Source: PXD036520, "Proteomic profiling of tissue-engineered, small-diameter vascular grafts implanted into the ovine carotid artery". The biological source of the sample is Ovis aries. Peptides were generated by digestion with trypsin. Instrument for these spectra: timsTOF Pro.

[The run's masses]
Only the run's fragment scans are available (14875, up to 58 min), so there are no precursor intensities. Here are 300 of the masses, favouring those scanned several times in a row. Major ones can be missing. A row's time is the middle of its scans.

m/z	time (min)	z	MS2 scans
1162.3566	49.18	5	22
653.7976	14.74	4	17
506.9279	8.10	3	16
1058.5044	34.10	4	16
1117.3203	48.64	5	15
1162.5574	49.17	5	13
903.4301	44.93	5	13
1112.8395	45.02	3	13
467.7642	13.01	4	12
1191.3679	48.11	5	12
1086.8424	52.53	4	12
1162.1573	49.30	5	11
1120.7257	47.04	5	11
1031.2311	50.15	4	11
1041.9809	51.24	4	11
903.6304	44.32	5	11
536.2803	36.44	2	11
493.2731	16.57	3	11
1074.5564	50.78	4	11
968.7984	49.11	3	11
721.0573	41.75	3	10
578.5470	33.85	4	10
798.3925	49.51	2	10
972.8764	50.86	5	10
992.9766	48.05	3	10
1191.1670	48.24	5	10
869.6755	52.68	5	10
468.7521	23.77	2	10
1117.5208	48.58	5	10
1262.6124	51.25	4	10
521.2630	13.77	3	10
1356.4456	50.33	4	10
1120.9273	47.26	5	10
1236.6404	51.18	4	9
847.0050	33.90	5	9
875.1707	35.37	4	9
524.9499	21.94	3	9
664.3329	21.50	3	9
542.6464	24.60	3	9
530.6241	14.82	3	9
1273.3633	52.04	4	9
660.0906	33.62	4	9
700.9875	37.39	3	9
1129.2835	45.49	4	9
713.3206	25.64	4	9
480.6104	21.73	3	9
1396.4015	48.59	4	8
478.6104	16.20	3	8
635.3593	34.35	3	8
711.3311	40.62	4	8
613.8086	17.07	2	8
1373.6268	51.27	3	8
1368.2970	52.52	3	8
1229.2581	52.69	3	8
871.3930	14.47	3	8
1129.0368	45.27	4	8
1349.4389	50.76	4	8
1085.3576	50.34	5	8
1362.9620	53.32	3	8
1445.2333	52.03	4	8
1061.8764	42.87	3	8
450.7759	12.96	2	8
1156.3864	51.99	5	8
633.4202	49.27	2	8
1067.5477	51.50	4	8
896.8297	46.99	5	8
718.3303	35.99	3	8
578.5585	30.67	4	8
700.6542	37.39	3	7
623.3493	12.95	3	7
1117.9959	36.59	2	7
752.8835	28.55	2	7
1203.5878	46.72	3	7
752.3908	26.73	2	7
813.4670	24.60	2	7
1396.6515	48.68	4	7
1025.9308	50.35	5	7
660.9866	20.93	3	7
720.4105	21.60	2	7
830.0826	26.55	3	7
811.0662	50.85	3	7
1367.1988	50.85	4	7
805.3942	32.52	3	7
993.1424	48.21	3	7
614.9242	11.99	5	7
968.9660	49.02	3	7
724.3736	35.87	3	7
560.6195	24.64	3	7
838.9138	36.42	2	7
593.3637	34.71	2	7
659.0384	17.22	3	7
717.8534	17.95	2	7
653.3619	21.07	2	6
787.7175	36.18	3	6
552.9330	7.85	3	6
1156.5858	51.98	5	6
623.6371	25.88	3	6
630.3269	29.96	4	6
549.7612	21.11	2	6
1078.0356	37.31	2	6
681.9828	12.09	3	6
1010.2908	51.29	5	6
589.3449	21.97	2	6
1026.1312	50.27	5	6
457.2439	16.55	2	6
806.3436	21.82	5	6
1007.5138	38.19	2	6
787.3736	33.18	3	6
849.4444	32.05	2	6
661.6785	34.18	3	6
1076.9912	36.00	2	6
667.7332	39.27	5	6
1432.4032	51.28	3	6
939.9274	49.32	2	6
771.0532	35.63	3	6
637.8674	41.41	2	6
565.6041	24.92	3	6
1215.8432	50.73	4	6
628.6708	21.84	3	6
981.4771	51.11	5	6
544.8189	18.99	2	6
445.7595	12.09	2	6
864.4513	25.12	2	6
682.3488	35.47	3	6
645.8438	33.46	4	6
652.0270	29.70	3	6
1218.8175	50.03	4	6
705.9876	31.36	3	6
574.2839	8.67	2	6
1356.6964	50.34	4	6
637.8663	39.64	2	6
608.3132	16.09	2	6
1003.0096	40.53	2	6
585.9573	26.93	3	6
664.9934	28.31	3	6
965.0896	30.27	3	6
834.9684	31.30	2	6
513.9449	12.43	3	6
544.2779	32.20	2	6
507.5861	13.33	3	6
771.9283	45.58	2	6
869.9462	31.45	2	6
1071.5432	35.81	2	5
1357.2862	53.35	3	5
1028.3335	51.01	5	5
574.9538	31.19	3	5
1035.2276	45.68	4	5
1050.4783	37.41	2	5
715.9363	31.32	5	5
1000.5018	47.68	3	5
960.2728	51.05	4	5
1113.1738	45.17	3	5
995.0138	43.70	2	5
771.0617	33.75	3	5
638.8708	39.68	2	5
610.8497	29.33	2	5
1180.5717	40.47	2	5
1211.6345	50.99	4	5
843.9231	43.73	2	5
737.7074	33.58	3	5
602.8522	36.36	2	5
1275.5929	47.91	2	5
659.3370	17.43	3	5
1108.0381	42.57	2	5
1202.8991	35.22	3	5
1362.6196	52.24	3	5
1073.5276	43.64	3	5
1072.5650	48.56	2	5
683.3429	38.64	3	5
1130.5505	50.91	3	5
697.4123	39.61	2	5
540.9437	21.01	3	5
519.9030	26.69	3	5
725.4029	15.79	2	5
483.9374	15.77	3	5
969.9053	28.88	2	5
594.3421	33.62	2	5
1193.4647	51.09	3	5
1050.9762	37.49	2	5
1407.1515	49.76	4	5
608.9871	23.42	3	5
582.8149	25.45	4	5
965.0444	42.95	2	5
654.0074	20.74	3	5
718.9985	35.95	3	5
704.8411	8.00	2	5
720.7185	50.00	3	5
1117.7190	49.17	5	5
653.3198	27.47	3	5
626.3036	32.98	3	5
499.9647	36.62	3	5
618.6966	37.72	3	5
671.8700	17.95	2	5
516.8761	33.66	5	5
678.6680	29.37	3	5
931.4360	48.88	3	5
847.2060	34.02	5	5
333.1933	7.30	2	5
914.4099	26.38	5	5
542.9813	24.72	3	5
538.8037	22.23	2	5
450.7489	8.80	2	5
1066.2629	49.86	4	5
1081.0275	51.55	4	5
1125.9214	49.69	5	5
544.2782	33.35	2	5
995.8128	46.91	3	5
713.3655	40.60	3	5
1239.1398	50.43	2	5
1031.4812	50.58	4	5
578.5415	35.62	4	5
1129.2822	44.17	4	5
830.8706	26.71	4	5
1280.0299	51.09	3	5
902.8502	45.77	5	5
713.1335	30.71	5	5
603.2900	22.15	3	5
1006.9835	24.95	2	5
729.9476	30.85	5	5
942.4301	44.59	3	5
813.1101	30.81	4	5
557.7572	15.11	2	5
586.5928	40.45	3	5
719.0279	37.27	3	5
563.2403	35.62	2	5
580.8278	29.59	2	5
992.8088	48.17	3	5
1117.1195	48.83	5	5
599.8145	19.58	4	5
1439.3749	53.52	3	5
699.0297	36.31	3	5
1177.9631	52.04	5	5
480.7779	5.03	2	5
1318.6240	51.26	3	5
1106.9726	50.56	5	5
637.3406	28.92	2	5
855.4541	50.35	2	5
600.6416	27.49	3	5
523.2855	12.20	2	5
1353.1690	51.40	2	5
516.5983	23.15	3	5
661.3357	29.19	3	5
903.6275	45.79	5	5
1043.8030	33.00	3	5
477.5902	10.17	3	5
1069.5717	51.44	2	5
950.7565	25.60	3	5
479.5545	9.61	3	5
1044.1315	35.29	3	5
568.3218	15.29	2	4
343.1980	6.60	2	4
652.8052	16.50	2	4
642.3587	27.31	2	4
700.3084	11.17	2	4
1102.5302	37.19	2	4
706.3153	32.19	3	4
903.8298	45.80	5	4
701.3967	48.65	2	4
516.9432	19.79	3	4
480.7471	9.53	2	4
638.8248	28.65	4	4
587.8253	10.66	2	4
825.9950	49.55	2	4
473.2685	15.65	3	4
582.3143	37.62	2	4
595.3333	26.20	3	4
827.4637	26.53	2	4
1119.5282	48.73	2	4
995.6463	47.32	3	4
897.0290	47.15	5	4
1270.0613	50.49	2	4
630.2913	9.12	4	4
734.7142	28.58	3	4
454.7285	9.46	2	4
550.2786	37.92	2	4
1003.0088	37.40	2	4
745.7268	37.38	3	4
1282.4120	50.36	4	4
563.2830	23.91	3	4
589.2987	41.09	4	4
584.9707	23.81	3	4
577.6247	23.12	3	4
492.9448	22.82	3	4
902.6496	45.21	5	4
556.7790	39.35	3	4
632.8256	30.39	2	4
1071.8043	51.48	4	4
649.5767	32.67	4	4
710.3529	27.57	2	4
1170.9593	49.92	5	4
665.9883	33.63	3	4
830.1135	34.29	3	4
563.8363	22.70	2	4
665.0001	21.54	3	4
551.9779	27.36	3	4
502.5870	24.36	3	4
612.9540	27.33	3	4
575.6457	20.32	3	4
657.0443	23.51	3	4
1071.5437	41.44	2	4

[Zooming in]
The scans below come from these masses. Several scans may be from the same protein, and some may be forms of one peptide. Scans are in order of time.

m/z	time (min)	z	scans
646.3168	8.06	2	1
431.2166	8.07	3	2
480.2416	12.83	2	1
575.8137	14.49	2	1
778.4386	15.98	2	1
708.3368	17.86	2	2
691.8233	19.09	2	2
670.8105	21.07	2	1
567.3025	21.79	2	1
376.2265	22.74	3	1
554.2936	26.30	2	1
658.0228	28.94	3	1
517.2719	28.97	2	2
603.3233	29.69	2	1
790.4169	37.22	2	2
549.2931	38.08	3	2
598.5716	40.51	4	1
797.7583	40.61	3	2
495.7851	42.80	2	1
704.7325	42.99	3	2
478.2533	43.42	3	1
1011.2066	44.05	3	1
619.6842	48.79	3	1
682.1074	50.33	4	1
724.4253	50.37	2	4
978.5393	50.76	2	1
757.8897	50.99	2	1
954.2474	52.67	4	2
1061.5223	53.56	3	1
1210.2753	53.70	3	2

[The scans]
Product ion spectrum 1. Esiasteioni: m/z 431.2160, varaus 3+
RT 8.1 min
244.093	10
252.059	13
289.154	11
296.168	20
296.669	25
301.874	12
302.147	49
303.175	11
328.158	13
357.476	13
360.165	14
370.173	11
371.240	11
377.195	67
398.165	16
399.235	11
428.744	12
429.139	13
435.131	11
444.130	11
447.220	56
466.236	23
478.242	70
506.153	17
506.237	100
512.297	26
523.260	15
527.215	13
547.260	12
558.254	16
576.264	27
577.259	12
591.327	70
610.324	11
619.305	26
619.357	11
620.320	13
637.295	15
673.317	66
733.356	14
Ions assigned: 447.220 y4; 576.264 y5; 673.317 y6; 377.195 b3; 506.237 b4; 558.254 y5-H2O; 328.158 y6-H2O^2+; 360.165 b3-NH3; 478.242 a4; 398.165 PEGN internal; 399.235 REI internal; 527.215 PEGNE internal
Candidate peptides:
1) GYREIPEGNEK (confidence 99%)
Source protein: Aryl hydrocarbon receptor nuclear translocator (JEQ12_000816, A0A836D8A4)

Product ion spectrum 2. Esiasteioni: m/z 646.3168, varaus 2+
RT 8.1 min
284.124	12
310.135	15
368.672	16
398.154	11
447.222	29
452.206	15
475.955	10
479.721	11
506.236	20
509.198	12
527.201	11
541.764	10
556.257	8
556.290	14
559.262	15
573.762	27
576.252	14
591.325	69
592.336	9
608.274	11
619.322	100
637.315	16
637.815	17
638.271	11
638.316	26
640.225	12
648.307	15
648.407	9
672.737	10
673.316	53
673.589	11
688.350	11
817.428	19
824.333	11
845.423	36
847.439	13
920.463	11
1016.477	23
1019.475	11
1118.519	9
Same neutral mass as scan 1, at another charge and at about the same time. The peaks in common include scan 1's b4, y4, y5 and y6.
Ions assigned: 447.222 y4; 576.252 y5; 673.316 y6; 506.236 b4; 619.322 b5; 845.423 b7; 1016.477 b9; 591.325 a5; 637.315 prec-H2O^2+; 637.815 prec-NH3^2+; 284.124 PEG internal
Candidate peptides:
1) GYREIPEGNEK (confidence 99%)
Source protein: Aryl hydrocarbon receptor nuclear translocator (JEQ12_000816, A0A836D8A4)

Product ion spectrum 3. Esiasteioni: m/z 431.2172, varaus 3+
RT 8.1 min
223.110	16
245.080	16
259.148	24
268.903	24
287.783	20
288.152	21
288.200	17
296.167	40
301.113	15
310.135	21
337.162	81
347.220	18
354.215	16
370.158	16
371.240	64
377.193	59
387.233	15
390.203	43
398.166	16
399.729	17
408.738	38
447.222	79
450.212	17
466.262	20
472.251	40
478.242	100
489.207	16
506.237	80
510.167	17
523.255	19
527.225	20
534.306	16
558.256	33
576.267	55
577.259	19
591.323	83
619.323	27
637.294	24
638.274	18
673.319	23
Same precursor as scan 1 and at about the same time. The peaks in common include scan 1's b3, b4, y4, y5 and y6.
Ions assigned: 390.203 y3; 447.222 y4; 576.267 y5; 673.319 y6; 337.162 y6^2+; 377.193 b3; 506.237 b4; 619.323 b5; 558.256 y5-H2O; 489.207 b4-NH3; 478.242 a4; 301.113 EGN internal; 398.166 PEGN internal
Candidate peptides:
1) GYREIPEGNEK (confidence 99%)
Source protein: Aryl hydrocarbon receptor nuclear translocator (JEQ12_000816, A0A836D8A4)

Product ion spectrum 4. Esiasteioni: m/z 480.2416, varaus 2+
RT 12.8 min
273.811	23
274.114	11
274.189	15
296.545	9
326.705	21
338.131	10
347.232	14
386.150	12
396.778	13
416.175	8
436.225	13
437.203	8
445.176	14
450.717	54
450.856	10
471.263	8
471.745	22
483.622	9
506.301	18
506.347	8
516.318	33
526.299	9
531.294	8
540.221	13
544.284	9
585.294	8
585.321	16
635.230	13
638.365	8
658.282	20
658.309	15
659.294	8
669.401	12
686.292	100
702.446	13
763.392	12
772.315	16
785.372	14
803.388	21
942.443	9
Ions assigned: no assignments
Candidate peptides: no reliable match

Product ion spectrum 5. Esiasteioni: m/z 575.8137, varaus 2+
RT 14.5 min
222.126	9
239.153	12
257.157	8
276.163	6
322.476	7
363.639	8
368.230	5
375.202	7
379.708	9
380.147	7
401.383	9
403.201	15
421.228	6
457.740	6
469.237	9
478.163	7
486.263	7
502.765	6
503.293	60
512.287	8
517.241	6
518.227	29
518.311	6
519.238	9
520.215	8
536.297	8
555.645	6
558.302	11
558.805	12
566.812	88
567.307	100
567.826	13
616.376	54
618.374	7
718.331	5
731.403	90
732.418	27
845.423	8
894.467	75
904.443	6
Ions assigned: 503.293 y4; 616.376 y5; 731.403 y6; 894.467 y7; 257.157 b2; 486.263 y4-NH3; 239.153 b2-H2O; 403.201 b3-NH3; 517.241 b4-H2O; 518.227 b4-NH3; 566.812 prec-H2O^2+
Candidate peptides:
1) QKYDITNLR (confidence 99%)
Source protein: Troponin T3, fast skeletal type (TNNT3, A0AC11B8U0)

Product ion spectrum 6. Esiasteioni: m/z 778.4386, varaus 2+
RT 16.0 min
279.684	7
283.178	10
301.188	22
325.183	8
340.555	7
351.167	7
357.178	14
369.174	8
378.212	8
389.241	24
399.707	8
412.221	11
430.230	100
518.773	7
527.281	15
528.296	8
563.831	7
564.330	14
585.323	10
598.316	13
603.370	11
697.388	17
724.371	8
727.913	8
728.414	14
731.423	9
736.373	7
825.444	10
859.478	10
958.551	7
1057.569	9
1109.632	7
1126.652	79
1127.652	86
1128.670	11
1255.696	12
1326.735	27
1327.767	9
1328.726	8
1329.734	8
Ions assigned: 389.241 y3; 603.370 y5; 731.423 y6; 859.478 y7; 958.551 y8; 1126.652 y10; 563.831 y10^2+; 1255.696 y11; 1326.735 y12; 727.913 y13^2+; 301.188 b3; 430.230 b4; 527.281 b5; 598.316 b6; 697.388 b7; 825.444 b8; 1109.632 y10-NH3; 283.178 b3-H2O; 412.221 b4-H2O; 518.773 b10-H2O^2+; 369.174 AEPA internal; 1127.652 y10 M+1
Candidate peptides:
1) TKAEPAVQQTLLEK (confidence 99%)
Source protein: Uncharacterized protein (CD99, A0AC11E3S2)

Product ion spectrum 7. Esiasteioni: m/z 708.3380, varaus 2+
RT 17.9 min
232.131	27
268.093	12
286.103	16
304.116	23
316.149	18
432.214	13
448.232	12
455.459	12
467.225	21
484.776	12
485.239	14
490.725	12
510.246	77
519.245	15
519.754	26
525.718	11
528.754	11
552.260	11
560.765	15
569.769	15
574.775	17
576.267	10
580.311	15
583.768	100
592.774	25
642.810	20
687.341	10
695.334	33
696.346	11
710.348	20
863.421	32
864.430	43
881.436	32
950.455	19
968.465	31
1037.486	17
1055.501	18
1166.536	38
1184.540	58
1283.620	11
Ions assigned: 232.131 y2; 467.225 b4; 580.311 b5; 695.334 b6; 881.436 b8; 968.465 b9; 1055.501 b10; 1184.540 b11; 592.774 b11^2+; 1283.620 b12; 863.421 b8-H2O; 432.214 b8-H2O^2+; 950.455 b9-H2O; 1037.486 b10-H2O; 519.245 b10-H2O^2+; 1166.536 b11-H2O; 583.768 b11-H2O^2+; 286.103 SSE-H2O internal; 304.116 SSE internal; 316.149 LDS internal
Candidate peptides:
1) ISHELDSVSSEVN (confidence 99%)
Source protein: Osteopontin (SPP1, Q9XSY9)

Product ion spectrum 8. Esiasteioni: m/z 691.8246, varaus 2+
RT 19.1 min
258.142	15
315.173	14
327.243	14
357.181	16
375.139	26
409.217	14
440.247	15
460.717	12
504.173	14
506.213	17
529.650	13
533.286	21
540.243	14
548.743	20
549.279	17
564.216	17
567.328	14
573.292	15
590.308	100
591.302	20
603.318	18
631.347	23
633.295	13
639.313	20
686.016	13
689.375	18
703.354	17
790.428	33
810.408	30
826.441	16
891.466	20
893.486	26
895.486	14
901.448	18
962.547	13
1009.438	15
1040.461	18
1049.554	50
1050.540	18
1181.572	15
Ions assigned: 533.286 y4; 590.308 y5; 689.375 y6; 790.428 y7; 891.466 y8; 1049.554 y10; 573.292 y5-NH3; 639.313 y12-H2O^2+
Candidate peptides:
1) SDMSATTVGVVC[+57.0215]R (confidence 99%)
Source protein: CD163 molecule (CD163, A0AC11BNE6)

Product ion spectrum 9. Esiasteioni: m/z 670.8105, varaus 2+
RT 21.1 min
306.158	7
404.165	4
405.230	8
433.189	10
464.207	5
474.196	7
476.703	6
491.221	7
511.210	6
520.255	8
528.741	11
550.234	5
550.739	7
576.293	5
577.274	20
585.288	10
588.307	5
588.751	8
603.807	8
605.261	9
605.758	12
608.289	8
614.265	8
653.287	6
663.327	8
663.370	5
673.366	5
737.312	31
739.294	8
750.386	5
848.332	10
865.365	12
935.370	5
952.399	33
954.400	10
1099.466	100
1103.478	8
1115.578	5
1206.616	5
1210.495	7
Ions assigned: 306.158 y2; 405.230 y3; 520.255 y4; 577.274 y5; 737.312 y6; 865.365 y7; 433.189 y7^2+; 952.399 y8; 476.703 y8^2+; 1099.466 y9; 550.234 y9^2+; 614.265 y10^2+; 848.332 y7-NH3; 935.370 y8-NH3; 1210.495 y10-NH3; 605.261 y10-H2O^2+; 605.758 y10-NH3^2+; 491.221 QFSQ internal
Candidate peptides:
1) IQFSQC[+57.0215]GDVMR (confidence 99%)
Source protein: EF-hand domain-containing protein (JEQ12_014609, A0A836D5G7)

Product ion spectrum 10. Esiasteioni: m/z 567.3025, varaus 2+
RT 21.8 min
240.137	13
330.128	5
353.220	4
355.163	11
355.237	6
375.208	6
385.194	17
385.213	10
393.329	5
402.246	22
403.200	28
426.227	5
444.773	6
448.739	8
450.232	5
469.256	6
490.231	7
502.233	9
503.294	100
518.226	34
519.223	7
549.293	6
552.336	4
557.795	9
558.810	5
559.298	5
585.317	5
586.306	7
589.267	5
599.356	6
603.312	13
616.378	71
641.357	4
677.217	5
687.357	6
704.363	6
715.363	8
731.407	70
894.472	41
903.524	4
Against scan 5, the neutral mass is about 17.02 Da lighter. Shared peaks include that scan's y4, y5, y6 and y7. Shifted by that mass: scan 5's b2 to 240.137.
Ions assigned: 402.246 y3; 503.294 y4; 616.378 y5; 731.407 y6; 894.472 y7; 240.137 b2; 403.200 b3; 518.226 b4; 599.356 y5-NH3; 375.208 a3; 490.231 a4
Candidate peptides:
1) [-17.0265]-QKYDITNLR (confidence 99%)
Source protein: Troponin T3, fast skeletal type (TNNT3, A0AC11B8U0)

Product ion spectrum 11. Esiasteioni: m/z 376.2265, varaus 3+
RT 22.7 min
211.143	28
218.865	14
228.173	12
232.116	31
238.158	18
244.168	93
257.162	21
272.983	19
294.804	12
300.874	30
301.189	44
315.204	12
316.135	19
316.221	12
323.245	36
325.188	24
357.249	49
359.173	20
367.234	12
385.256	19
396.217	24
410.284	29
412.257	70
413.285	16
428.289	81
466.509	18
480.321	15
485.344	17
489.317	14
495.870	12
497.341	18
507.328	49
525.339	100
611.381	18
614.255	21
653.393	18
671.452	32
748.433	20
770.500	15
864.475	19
Ions assigned: 244.168 y2; 357.249 y3; 485.344 y4; 671.452 y6; 359.173 b3
Candidate peptides:
1) VQMPSVKLPK (confidence 98%)
Source protein: PDZ domain-containing protein (JEQ12_008109, A0A835ZS56)

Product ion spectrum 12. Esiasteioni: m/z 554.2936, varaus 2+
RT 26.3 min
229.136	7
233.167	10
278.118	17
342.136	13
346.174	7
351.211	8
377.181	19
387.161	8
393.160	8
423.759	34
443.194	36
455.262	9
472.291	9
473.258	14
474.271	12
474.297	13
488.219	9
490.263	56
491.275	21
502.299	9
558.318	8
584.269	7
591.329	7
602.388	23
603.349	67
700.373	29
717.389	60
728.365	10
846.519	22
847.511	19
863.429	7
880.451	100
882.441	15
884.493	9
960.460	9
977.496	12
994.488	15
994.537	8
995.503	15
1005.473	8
Ions assigned: 377.181 y3; 490.263 y4; 603.349 y5; 717.389 y6; 880.451 y7; 994.488 y8; 700.373 y6-NH3; 863.429 y7-NH3; 488.219 b4-NH3
Candidate peptides:
1) LNYNLLSDR (confidence 99%)
Source protein: LRRNT domain-containing protein (JEQ12_003477, A0A835ZZ17)

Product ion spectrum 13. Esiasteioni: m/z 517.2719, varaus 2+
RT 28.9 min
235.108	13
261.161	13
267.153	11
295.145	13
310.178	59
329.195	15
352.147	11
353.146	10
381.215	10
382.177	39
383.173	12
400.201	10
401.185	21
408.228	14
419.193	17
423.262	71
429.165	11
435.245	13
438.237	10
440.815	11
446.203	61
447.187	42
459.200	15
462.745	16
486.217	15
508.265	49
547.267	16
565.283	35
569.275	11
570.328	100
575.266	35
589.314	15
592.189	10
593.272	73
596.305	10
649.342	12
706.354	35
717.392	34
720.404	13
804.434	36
Ions assigned: 310.178 y2; 423.262 y3; 570.328 y4; 804.434 y6; 446.203 b4-H2O; 447.187 b4-NH3; 593.272 b5-H2O; 706.354 b6-H2O; 508.265 prec-H2O^2+; 235.108 SF internal; 261.161 FL internal; 267.153 FF-CO internal; 295.145 FF internal; 382.177 SFF internal; 408.228 FFL internal
Candidate peptides:
1) QTSFFLYK (confidence 99%)
Source protein: Aryl hydrocarbon receptor nuclear translocator (JEQ12_000816, A0A836D8A4)

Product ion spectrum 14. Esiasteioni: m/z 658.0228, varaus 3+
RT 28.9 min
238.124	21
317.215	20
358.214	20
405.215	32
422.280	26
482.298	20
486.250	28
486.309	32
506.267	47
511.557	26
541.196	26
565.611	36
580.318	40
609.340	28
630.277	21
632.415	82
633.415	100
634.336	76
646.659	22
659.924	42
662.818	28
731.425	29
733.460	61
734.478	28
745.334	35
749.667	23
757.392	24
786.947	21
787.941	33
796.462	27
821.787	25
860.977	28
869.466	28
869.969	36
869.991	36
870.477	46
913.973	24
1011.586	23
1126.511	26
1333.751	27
Ions assigned: 422.280 y3; 632.415 y5; 733.460 y6; 1333.751 y11; 731.425 y12^2+; 869.466 y14^2+; 1126.511 b9; 786.947 y13-H2O^2+; 860.977 y14-NH3^2+; 358.214 PLF internal; 405.215 FEK internal; 486.309 PLFK internal; 506.267 FEKT internal; 869.969 y14^2+ M+1; 870.477 y14^2+ M+2
Candidate peptides:
1) AYFEKTQEELTPLFKK (confidence 90%)
Source protein: Apolipoprotein A-II (JEQ12_001099, A0A6P3E7G9)

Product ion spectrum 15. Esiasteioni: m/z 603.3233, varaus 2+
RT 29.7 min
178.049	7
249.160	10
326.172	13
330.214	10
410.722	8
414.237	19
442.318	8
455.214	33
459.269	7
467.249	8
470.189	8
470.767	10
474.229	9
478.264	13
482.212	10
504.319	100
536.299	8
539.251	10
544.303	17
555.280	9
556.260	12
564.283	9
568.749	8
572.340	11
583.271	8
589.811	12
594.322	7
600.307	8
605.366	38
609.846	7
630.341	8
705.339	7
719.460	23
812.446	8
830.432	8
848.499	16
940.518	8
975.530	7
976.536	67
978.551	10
Ions assigned: 504.319 y4; 605.366 y5; 976.536 y8; 470.189 b4-H2O; 583.271 b5-H2O; 594.322 prec-H2O^2+
Candidate peptides:
1) TQEELTPLFK (confidence 90%)
Source protein: Apolipoprotein A-II (JEQ12_001099, A0A6P3E7G9)

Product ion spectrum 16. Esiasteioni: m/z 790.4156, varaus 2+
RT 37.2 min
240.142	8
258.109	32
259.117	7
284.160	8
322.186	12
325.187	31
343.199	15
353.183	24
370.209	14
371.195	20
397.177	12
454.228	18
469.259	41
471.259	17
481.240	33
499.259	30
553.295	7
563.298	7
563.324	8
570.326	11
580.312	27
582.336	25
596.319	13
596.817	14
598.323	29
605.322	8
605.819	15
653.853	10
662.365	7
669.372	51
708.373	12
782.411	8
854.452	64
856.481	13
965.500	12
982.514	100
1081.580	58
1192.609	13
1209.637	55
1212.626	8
Ions assigned: 322.186 y2; 469.259 y3; 582.336 y4; 669.372 y5; 854.452 y7; 982.514 y8; 1081.580 y9; 1209.637 y10; 605.322 y10^2+; 258.109 b3; 371.195 b4; 499.259 b5; 598.323 b6; 1192.609 y10-NH3; 596.319 y10-H2O^2+; 596.817 y10-NH3^2+; 353.183 b4-H2O; 481.240 b5-H2O; 580.312 b6-H2O; 708.373 b7-H2O; 343.199 a4; 471.259 a5; 570.326 a6; 370.209 GAIQ internal
Candidate peptides:
1) EGAIQVQGQSLFFR (confidence 99%)
Source protein: Putative protein-lysine deacylase ABHD14B (JEQ12_008416, A0A6P3EC93)

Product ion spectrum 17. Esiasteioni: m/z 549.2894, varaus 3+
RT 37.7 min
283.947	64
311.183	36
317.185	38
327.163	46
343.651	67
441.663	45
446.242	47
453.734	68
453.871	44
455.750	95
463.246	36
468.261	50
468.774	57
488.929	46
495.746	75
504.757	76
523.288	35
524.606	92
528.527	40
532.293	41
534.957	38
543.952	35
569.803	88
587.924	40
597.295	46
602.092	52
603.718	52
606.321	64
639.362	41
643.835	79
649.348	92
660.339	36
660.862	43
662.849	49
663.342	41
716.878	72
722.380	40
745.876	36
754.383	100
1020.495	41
Ions assigned: 639.362 y5; 754.383 y6; 455.750 y7^2+; 569.803 y9^2+; 716.878 y11^2+; 311.183 b5^2+; 662.849 b11^2+; 504.757 y8-NH3^2+; 495.746 b8-NH3^2+; 597.295 b10-H2O^2+; 532.293 FLDR internal
Candidate peptides:
1) GRFFLDRDGFLFR (confidence 85%)
2) GRFFIDRDGFLFR (confidence 10%)
Source protein: Potassium channel tetramerization domain containing 12 (KCTD12, A0AC11CWW9)

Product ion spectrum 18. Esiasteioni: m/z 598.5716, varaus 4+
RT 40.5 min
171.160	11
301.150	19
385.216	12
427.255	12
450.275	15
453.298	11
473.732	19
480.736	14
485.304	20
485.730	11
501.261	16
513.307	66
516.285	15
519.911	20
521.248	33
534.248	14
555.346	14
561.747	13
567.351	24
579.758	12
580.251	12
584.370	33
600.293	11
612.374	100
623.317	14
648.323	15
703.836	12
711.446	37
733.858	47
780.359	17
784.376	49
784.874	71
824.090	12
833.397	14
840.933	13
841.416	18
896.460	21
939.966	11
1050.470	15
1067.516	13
Ions assigned: 521.248 y4; 485.730 y9^2+; 1067.516 y10; 534.248 y10^2+; 733.858 y13^2+; 784.376 y14^2+; 840.933 y15^2+; 301.150 b3; 513.307 b5; 612.374 b6; 711.446 b7; 1050.470 y10-NH3; 427.255 DIVV internal; 501.261 TGWR internal; 784.874 y14^2+ M+1
Candidate peptides:
1) KGDIVVVLTGWRPGSGFTNTMR (confidence 90%)
Source protein: Pyruvate kinase (JEQ12_017855, A0A836A8U4)

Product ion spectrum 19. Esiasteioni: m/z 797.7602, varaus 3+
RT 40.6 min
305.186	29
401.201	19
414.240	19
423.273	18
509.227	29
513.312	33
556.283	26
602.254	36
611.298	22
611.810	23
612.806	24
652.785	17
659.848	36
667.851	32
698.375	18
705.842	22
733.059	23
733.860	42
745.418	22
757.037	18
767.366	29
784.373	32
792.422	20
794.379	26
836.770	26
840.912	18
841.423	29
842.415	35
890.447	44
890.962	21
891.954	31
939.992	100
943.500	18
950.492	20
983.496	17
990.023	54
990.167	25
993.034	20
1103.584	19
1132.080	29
Same neutral mass as scan 18, in a different charge state and at about the same time. Recurring here: scan 18's b5, y13^2+ and y14^2+.
Ions assigned: 733.860 y13^2+; 784.373 y14^2+; 840.912 y15^2+; 890.447 y16^2+; 939.992 y17^2+; 1103.584 y20^2+; 1132.080 y21^2+; 414.240 b4; 513.312 b5; 993.034 b19^2+
Candidate peptides:
1) KGDIVVVLTGWRPGSGFTNTMR (confidence 90%)
Source protein: Pyruvate kinase (JEQ12_017855, A0A836A8U4)

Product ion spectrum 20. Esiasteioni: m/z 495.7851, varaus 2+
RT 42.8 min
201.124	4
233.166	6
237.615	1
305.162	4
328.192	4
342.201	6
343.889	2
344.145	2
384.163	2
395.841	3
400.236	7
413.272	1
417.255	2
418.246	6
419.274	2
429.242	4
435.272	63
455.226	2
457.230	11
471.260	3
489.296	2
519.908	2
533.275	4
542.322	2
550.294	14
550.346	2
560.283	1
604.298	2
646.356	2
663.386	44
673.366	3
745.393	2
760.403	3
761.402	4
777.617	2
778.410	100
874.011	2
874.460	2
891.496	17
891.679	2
Ions assigned: 435.272 y3; 550.294 y4; 663.386 y5; 778.410 y6; 891.496 y7; 328.192 b3; 305.162 y2-NH3; 418.246 y3-NH3; 533.275 y4-NH3; 646.356 y5-NH3; 760.403 y6-H2O; 874.460 y7-NH3; 342.201 LDL internal; 344.145 DLD internal; 457.230 LDLD internal
Candidate peptides:
1) VLDLDLFR (confidence 99%)
Source protein: Serine--tRNA ligase, cytoplasmic (JEQ12_000630, A0A836ALT0)

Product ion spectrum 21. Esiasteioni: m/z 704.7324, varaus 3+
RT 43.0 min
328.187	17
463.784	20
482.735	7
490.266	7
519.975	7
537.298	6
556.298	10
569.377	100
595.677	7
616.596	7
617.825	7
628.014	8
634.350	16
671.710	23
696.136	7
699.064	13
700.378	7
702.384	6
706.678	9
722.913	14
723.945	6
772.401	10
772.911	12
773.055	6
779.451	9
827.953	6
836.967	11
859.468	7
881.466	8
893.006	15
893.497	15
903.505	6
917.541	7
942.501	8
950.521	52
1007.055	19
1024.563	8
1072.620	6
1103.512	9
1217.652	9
Ions assigned: 569.377 y5; 893.006 y16^2+; 950.521 y17^2+; 1007.055 y18^2+; 671.710 y18^3+; 328.187 b3; 556.298 b5; 827.953 y15-NH3^2+
Candidate peptides:
1) VLDLDLFRVDKGGDPALIR (confidence 90%)
Source protein: Serine--tRNA ligase, cytoplasmic (JEQ12_000630, A0A836ALT0)

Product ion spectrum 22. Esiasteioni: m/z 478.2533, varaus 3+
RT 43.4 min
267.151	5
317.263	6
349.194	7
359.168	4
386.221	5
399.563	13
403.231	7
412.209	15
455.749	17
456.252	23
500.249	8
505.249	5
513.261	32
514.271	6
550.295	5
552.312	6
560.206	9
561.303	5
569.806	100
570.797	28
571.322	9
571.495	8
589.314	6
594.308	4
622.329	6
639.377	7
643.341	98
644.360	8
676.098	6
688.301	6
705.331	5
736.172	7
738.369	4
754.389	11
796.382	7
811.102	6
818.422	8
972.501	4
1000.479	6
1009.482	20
Relative to scan 17, this peptide measures about 213.11 Da lighter. Shared peaks include that scan's y6, y7^2+ and y9^2+.
Ions assigned: 754.389 y6; 455.749 y7^2+; 513.261 y8^2+; 569.806 y9^2+; 643.341 y10^2+; 505.249 b4-H2O; 267.151 a2; 500.249 LDRD internal
Candidate peptides:
1) FFLDRDGFLFR (confidence 85%)
2) FFIDRDGFLFR (confidence 10%)
Source protein: Potassium channel tetramerization domain containing 12 (KCTD12, A0AC11CWW9)

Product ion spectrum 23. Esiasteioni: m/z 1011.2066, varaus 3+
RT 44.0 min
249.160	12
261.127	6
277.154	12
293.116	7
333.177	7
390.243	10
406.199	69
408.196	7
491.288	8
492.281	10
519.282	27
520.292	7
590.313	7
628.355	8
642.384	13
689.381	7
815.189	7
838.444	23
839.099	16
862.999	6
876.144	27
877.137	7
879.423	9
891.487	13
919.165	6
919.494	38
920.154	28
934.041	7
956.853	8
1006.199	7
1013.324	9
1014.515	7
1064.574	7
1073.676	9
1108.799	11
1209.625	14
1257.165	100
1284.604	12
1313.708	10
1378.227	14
Ions assigned: 333.177 y3; 689.381 y7; 628.355 y13^2+; 934.041 y19^2+; 1257.165 y25^2+; 1313.708 y26^2+; 876.144 y26^3+; 1378.227 y27^2+; 956.853 y28^3+; 277.154 b2; 406.199 b3; 519.282 b4; 249.160 a2; 491.288 a4
Candidate peptides:
1) YIELPFGSEEALKEAVANKGPVSVGIDAK (confidence 90%)
Source protein: Aryl hydrocarbon receptor nuclear translocator (JEQ12_000816, A0A836D8A4)

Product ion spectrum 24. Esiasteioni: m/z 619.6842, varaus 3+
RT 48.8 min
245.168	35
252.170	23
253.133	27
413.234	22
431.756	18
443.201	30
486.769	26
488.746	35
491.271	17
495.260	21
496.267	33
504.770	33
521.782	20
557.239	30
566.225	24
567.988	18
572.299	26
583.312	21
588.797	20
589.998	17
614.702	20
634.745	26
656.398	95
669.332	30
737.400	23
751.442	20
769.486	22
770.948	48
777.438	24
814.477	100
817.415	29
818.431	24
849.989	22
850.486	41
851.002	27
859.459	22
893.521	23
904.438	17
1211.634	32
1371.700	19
Ions assigned: 849.989 y15^2+; 656.398 b7; 850.486 y15^2+ M+1
Candidate peptides:
1) SAISLLAAEEEINQLKK (confidence 60%)
Source protein: Mitochondria-eating protein (JEQ12_017406, A0A836AAQ4), if the peptide is right

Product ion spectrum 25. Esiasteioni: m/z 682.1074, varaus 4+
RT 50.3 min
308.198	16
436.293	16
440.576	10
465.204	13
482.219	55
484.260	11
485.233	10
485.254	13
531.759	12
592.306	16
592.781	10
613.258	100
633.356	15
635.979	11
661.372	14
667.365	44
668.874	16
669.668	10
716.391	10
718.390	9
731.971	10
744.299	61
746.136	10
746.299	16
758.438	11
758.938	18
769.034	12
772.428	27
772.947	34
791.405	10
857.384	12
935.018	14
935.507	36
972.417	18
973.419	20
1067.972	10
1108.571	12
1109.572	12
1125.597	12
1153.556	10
Ions assigned: 482.219 y3; 613.258 y4; 744.299 y5; 857.384 y6; 972.417 y7; 661.372 b5; 718.390 b6; 1108.571 b9; 667.365 b11^2+; 772.428 b13^2+; 935.018 b16^2+; 308.198 PPI internal; 436.293 LKPP internal; 633.356 PPIPLD internal; 973.419 y7 M+1; 1109.572 b9 M+1
Candidate peptides:
1) YLRLDGNYLKPPIPLDLMMC[+57.0215]FR (confidence 90%)
Source protein: LRRNT domain-containing protein (JEQ12_003477, A0A835ZZ17)

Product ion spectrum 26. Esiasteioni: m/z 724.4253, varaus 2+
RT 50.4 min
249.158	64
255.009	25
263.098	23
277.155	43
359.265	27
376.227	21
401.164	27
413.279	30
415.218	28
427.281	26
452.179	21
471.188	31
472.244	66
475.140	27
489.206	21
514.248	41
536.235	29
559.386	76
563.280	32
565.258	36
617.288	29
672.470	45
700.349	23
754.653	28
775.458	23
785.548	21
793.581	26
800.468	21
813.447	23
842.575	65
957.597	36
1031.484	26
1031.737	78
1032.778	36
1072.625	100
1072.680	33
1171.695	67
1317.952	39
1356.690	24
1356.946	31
Ions assigned: 359.265 y3; 559.386 y5; 672.470 y6; 785.548 y7; 842.575 y8; 957.597 y9; 1072.625 y10; 1171.695 y11; 277.155 b2; 376.227 b3; 413.279 y8-NH3^2+; 249.158 a2
Candidate peptides:
1) IYVDDGLISLLVK (confidence 99%)
Source protein: Pyruvate kinase (JEQ12_017855, A0A836A8U4)

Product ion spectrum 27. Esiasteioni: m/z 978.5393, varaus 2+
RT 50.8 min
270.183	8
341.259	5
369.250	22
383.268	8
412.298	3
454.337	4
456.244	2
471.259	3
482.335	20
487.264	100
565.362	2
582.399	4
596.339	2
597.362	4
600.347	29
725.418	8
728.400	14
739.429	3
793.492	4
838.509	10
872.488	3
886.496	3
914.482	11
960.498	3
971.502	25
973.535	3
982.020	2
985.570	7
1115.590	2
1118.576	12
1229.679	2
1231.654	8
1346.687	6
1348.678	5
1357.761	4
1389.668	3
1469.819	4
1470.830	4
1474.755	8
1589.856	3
Ions assigned: 487.264 y4; 600.347 y5; 728.400 y6; 914.482 y7; 971.502 y8; 1118.576 y9; 1231.654 y10; 1346.687 y11; 1474.755 y12; 270.183 b3; 369.250 b4; 482.335 b5; 725.418 b7; 838.509 b8; 985.570 b9; 1469.819 b13; 454.337 a5; 456.244 VIQD internal; 1470.830 b13 M+1
Candidate peptides:
1) AVVVIQDIFGWQLPNTR (confidence 99%)
Source protein: Carboxymethylenebutenolidase homolog (CMBL, A0AC11CBJ7)

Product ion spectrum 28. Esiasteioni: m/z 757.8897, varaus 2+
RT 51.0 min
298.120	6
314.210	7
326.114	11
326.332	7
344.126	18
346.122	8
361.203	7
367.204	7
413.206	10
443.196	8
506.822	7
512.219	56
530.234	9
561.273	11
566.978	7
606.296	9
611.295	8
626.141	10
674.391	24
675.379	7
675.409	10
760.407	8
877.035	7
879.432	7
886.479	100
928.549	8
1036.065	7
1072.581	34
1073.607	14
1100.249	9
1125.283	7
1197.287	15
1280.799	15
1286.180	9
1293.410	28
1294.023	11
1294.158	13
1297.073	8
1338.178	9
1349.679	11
Ions assigned: 361.203 y2; 674.391 y5; 886.479 y7; 1072.581 y9; 344.126 b3; 443.196 b4; 530.234 b5; 326.114 b3-H2O; 512.219 b5-H2O; 611.295 b6-H2O; 314.210 SLL internal; 413.206 PDSL internal
Candidate peptides:
1) C[+39.9949]TVVSVPDSLLWR (confidence 70%)
Source protein: Potassium channel tetramerization domain containing 12 (KCTD12, A0AC11CWW9), if the peptide is right

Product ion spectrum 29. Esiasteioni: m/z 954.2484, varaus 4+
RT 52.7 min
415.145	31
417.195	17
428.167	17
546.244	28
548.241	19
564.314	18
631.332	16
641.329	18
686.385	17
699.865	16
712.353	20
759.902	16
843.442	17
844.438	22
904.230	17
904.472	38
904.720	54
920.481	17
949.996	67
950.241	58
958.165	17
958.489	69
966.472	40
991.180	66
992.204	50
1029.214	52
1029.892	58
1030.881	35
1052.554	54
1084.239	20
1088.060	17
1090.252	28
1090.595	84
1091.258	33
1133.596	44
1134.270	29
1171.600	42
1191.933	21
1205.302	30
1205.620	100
Ions assigned: 564.314 y10^2+; 966.472 y17^2+; 958.165 y25^3+; 991.180 y26^3+; 1052.554 y28^3+; 1090.252 y29^3+; 1171.600 y31^3+; 1205.302 y32^3+; 417.195 b4; 546.244 b5; 843.442 b8; 712.353 b7-H2O; 949.996 prec-NH3^4+; 950.241 prec-NH3^4+ M+1; 1090.595 y29^3+ M+1
Candidate peptides:
1) SLTDELALVDVLEDKLKGEMMDLQHGSLFLQTPK (confidence 90%)
Source protein: L-lactate dehydrogenase (JEQ12_014878, A0A6P7DY93)

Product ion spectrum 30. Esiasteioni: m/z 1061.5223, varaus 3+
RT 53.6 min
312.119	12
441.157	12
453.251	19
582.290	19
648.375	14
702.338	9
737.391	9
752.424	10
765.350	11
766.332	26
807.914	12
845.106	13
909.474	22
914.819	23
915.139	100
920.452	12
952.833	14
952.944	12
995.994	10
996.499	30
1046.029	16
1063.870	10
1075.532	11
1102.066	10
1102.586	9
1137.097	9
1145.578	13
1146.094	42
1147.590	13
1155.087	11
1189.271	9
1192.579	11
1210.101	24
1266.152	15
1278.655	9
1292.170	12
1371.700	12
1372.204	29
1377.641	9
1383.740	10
Ions assigned: 995.994 y17^2+; 1102.066 y19^2+; 1145.578 y20^2+; 1266.152 y22^2+; 1371.700 y24^2+; 312.119 b3; 441.157 b4; 765.350 b7; 1192.579 b11; 1372.204 y24^2+ M+1
Candidate peptides:
1) [-17.0265]-QAEEPNLQSLVSQYFQTVADYGKDLVEK (confidence 90%)
Source protein: Apolipoprotein A-II (JEQ12_001099, A0A6P3E7G9)

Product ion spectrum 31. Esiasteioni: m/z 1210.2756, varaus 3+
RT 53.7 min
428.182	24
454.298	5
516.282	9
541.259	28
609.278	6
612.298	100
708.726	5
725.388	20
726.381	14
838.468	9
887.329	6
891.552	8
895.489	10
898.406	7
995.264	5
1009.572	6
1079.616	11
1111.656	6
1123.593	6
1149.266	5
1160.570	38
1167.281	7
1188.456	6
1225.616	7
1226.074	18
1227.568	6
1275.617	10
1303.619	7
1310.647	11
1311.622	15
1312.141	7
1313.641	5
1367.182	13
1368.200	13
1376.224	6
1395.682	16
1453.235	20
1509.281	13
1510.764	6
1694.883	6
Ions assigned: 1310.647 y23^2+; 1367.182 y24^2+; 1395.682 y25^2+; 726.381 b7; 1009.572 b10
Candidate peptides:
1) [+43.0058]-AQADIALIGLAVMGQNLILNMNDHGFVVC[+57.0215]AFNR (confidence 25%)
Source protein: 6-phosphogluconate dehydrogenase, decarboxylating (PGD, P00349), if the peptide is right

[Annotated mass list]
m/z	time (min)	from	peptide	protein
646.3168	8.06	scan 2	GYREIPEGNEK	Aryl hydrocarbon receptor nuclear translocator (A0A836D8A4)
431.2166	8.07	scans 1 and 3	GYREIPEGNEK	Aryl hydrocarbon receptor nuclear translocator (A0A836D8A4)
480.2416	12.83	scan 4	unlabelled	-
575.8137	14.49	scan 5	QKYDITNLR	TNNT3
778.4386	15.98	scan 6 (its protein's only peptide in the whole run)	TKAEPAVQQTLLEK	CD99 (rests on one peptide)
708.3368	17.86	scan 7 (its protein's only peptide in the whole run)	ISHELDSVSSEVN	SPP1 (rests on one peptide)
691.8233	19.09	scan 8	SDMSATTVGVVC[+57.0215]R	CD163
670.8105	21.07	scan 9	IQFSQC[+57.0215]GDVMR	EF-hand domain-containing protein (A0A836D5G7)
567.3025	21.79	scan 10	[-17.0265]-QKYDITNLR	TNNT3
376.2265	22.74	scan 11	VQMPSVKLPK	PDZ domain-containing protein (A0A835ZS56)
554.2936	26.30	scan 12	LNYNLLSDR	LRRNT domain-containing protein (A0A835ZZ17)
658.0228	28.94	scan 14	AYFEKTQEELTPLFKK	Apolipoprotein A-II (A0A6P3E7G9)
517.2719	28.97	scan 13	QTSFFLYK	Aryl hydrocarbon receptor nuclear translocator (A0A836D8A4)
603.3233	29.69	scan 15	TQEELTPLFK	Apolipoprotein A-II (A0A6P3E7G9)
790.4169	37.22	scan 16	EGAIQVQGQSLFFR	Putative protein-lysine deacylase ABHD14B (A0A6P3EC93)
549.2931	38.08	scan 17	GRFFLDRDGFLFR	KCTD12
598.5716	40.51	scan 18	KGDIVVVLTGWRPGSGFTNTMR	Pyruvate kinase (A0A836A8U4)
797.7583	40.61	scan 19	KGDIVVVLTGWRPGSGFTNTMR	Pyruvate kinase (A0A836A8U4)
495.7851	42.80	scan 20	VLDLDLFR	Serine--tRNA ligase, cytoplasmic (A0A836ALT0)
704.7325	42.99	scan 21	VLDLDLFRVDKGGDPALIR	Serine--tRNA ligase, cytoplasmic (A0A836ALT0)
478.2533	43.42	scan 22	FFLDRDGFLFR	KCTD12
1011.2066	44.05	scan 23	YIELPFGSEEALKEAVANKGPVSVGIDAK	Aryl hydrocarbon receptor nuclear translocator (A0A836D8A4)
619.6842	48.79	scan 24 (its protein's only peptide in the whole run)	SAISLLAAEEEINQLKK (uncertain)	Mitochondria-eating protein (A0A836AAQ4), if the peptide is right (rests on one peptide)
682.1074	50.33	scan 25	YLRLDGNYLKPPIPLDLMMC[+57.0215]FR	LRRNT domain-containing protein (A0A835ZZ17)
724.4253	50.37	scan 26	IYVDDGLISLLVK	Pyruvate kinase (A0A836A8U4)
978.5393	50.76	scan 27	AVVVIQDIFGWQLPNTR	CMBL
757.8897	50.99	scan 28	C[+39.9949]TVVSVPDSLLWR (uncertain)	KCTD12, if the peptide is right
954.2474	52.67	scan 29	SLTDELALVDVLEDKLKGEMMDLQHGSLFLQTPK	L-lactate dehydrogenase (A0A6P7DY93)
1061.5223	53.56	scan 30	[-17.0265]-QAEEPNLQSLVSQYFQTVADYGKDLVEK	Apolipoprotein A-II (A0A6P3E7G9)
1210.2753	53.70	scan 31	[+43.0058]-AQADIALIGLAVMGQNLILNMNDHGFVVC[+57.0215]AFNR (only a guess)	PGD, if the peptide is right

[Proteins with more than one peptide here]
- Scans 1, 2, 3, 13 and 23: 3 peptides of Aryl hydrocarbon receptor nuclear translocator (JEQ12_000816, A0A836D8A4). These scans cover residues 944-954 and 1245-1281 of its 1349 residues.
- Scans 12 and 25: 2 peptides of LRRNT domain-containing protein (JEQ12_003477, A0A835ZZ17). These scans cover residues 429-437 and 510-531 of its 538 residues.
- Scans 14, 15 and 30: 3 peptides of Apolipoprotein A-II (JEQ12_001099, A0A6P3E7G9). These scans cover residues 24-51 and 63-78 of its 100 residues.
- Scans 17 and 22: 2 peptides of Potassium channel tetramerization domain containing 12 (KCTD12, A0AC11CWW9). These scans cover residues 77-89 of its 326 residues. Scan 28 may belong here too.
- Scans 18, 19 and 26: 2 peptides of Pyruvate kinase (JEQ12_017855, A0A836A8U4). These scans cover residues 174-186 and 535-556 of its 561 residues.
- Scans 20 and 21: 2 peptides of Serine--tRNA ligase, cytoplasmic (JEQ12_000630, A0A836ALT0). These scans cover residues 1030-1048 of its 1542 residues.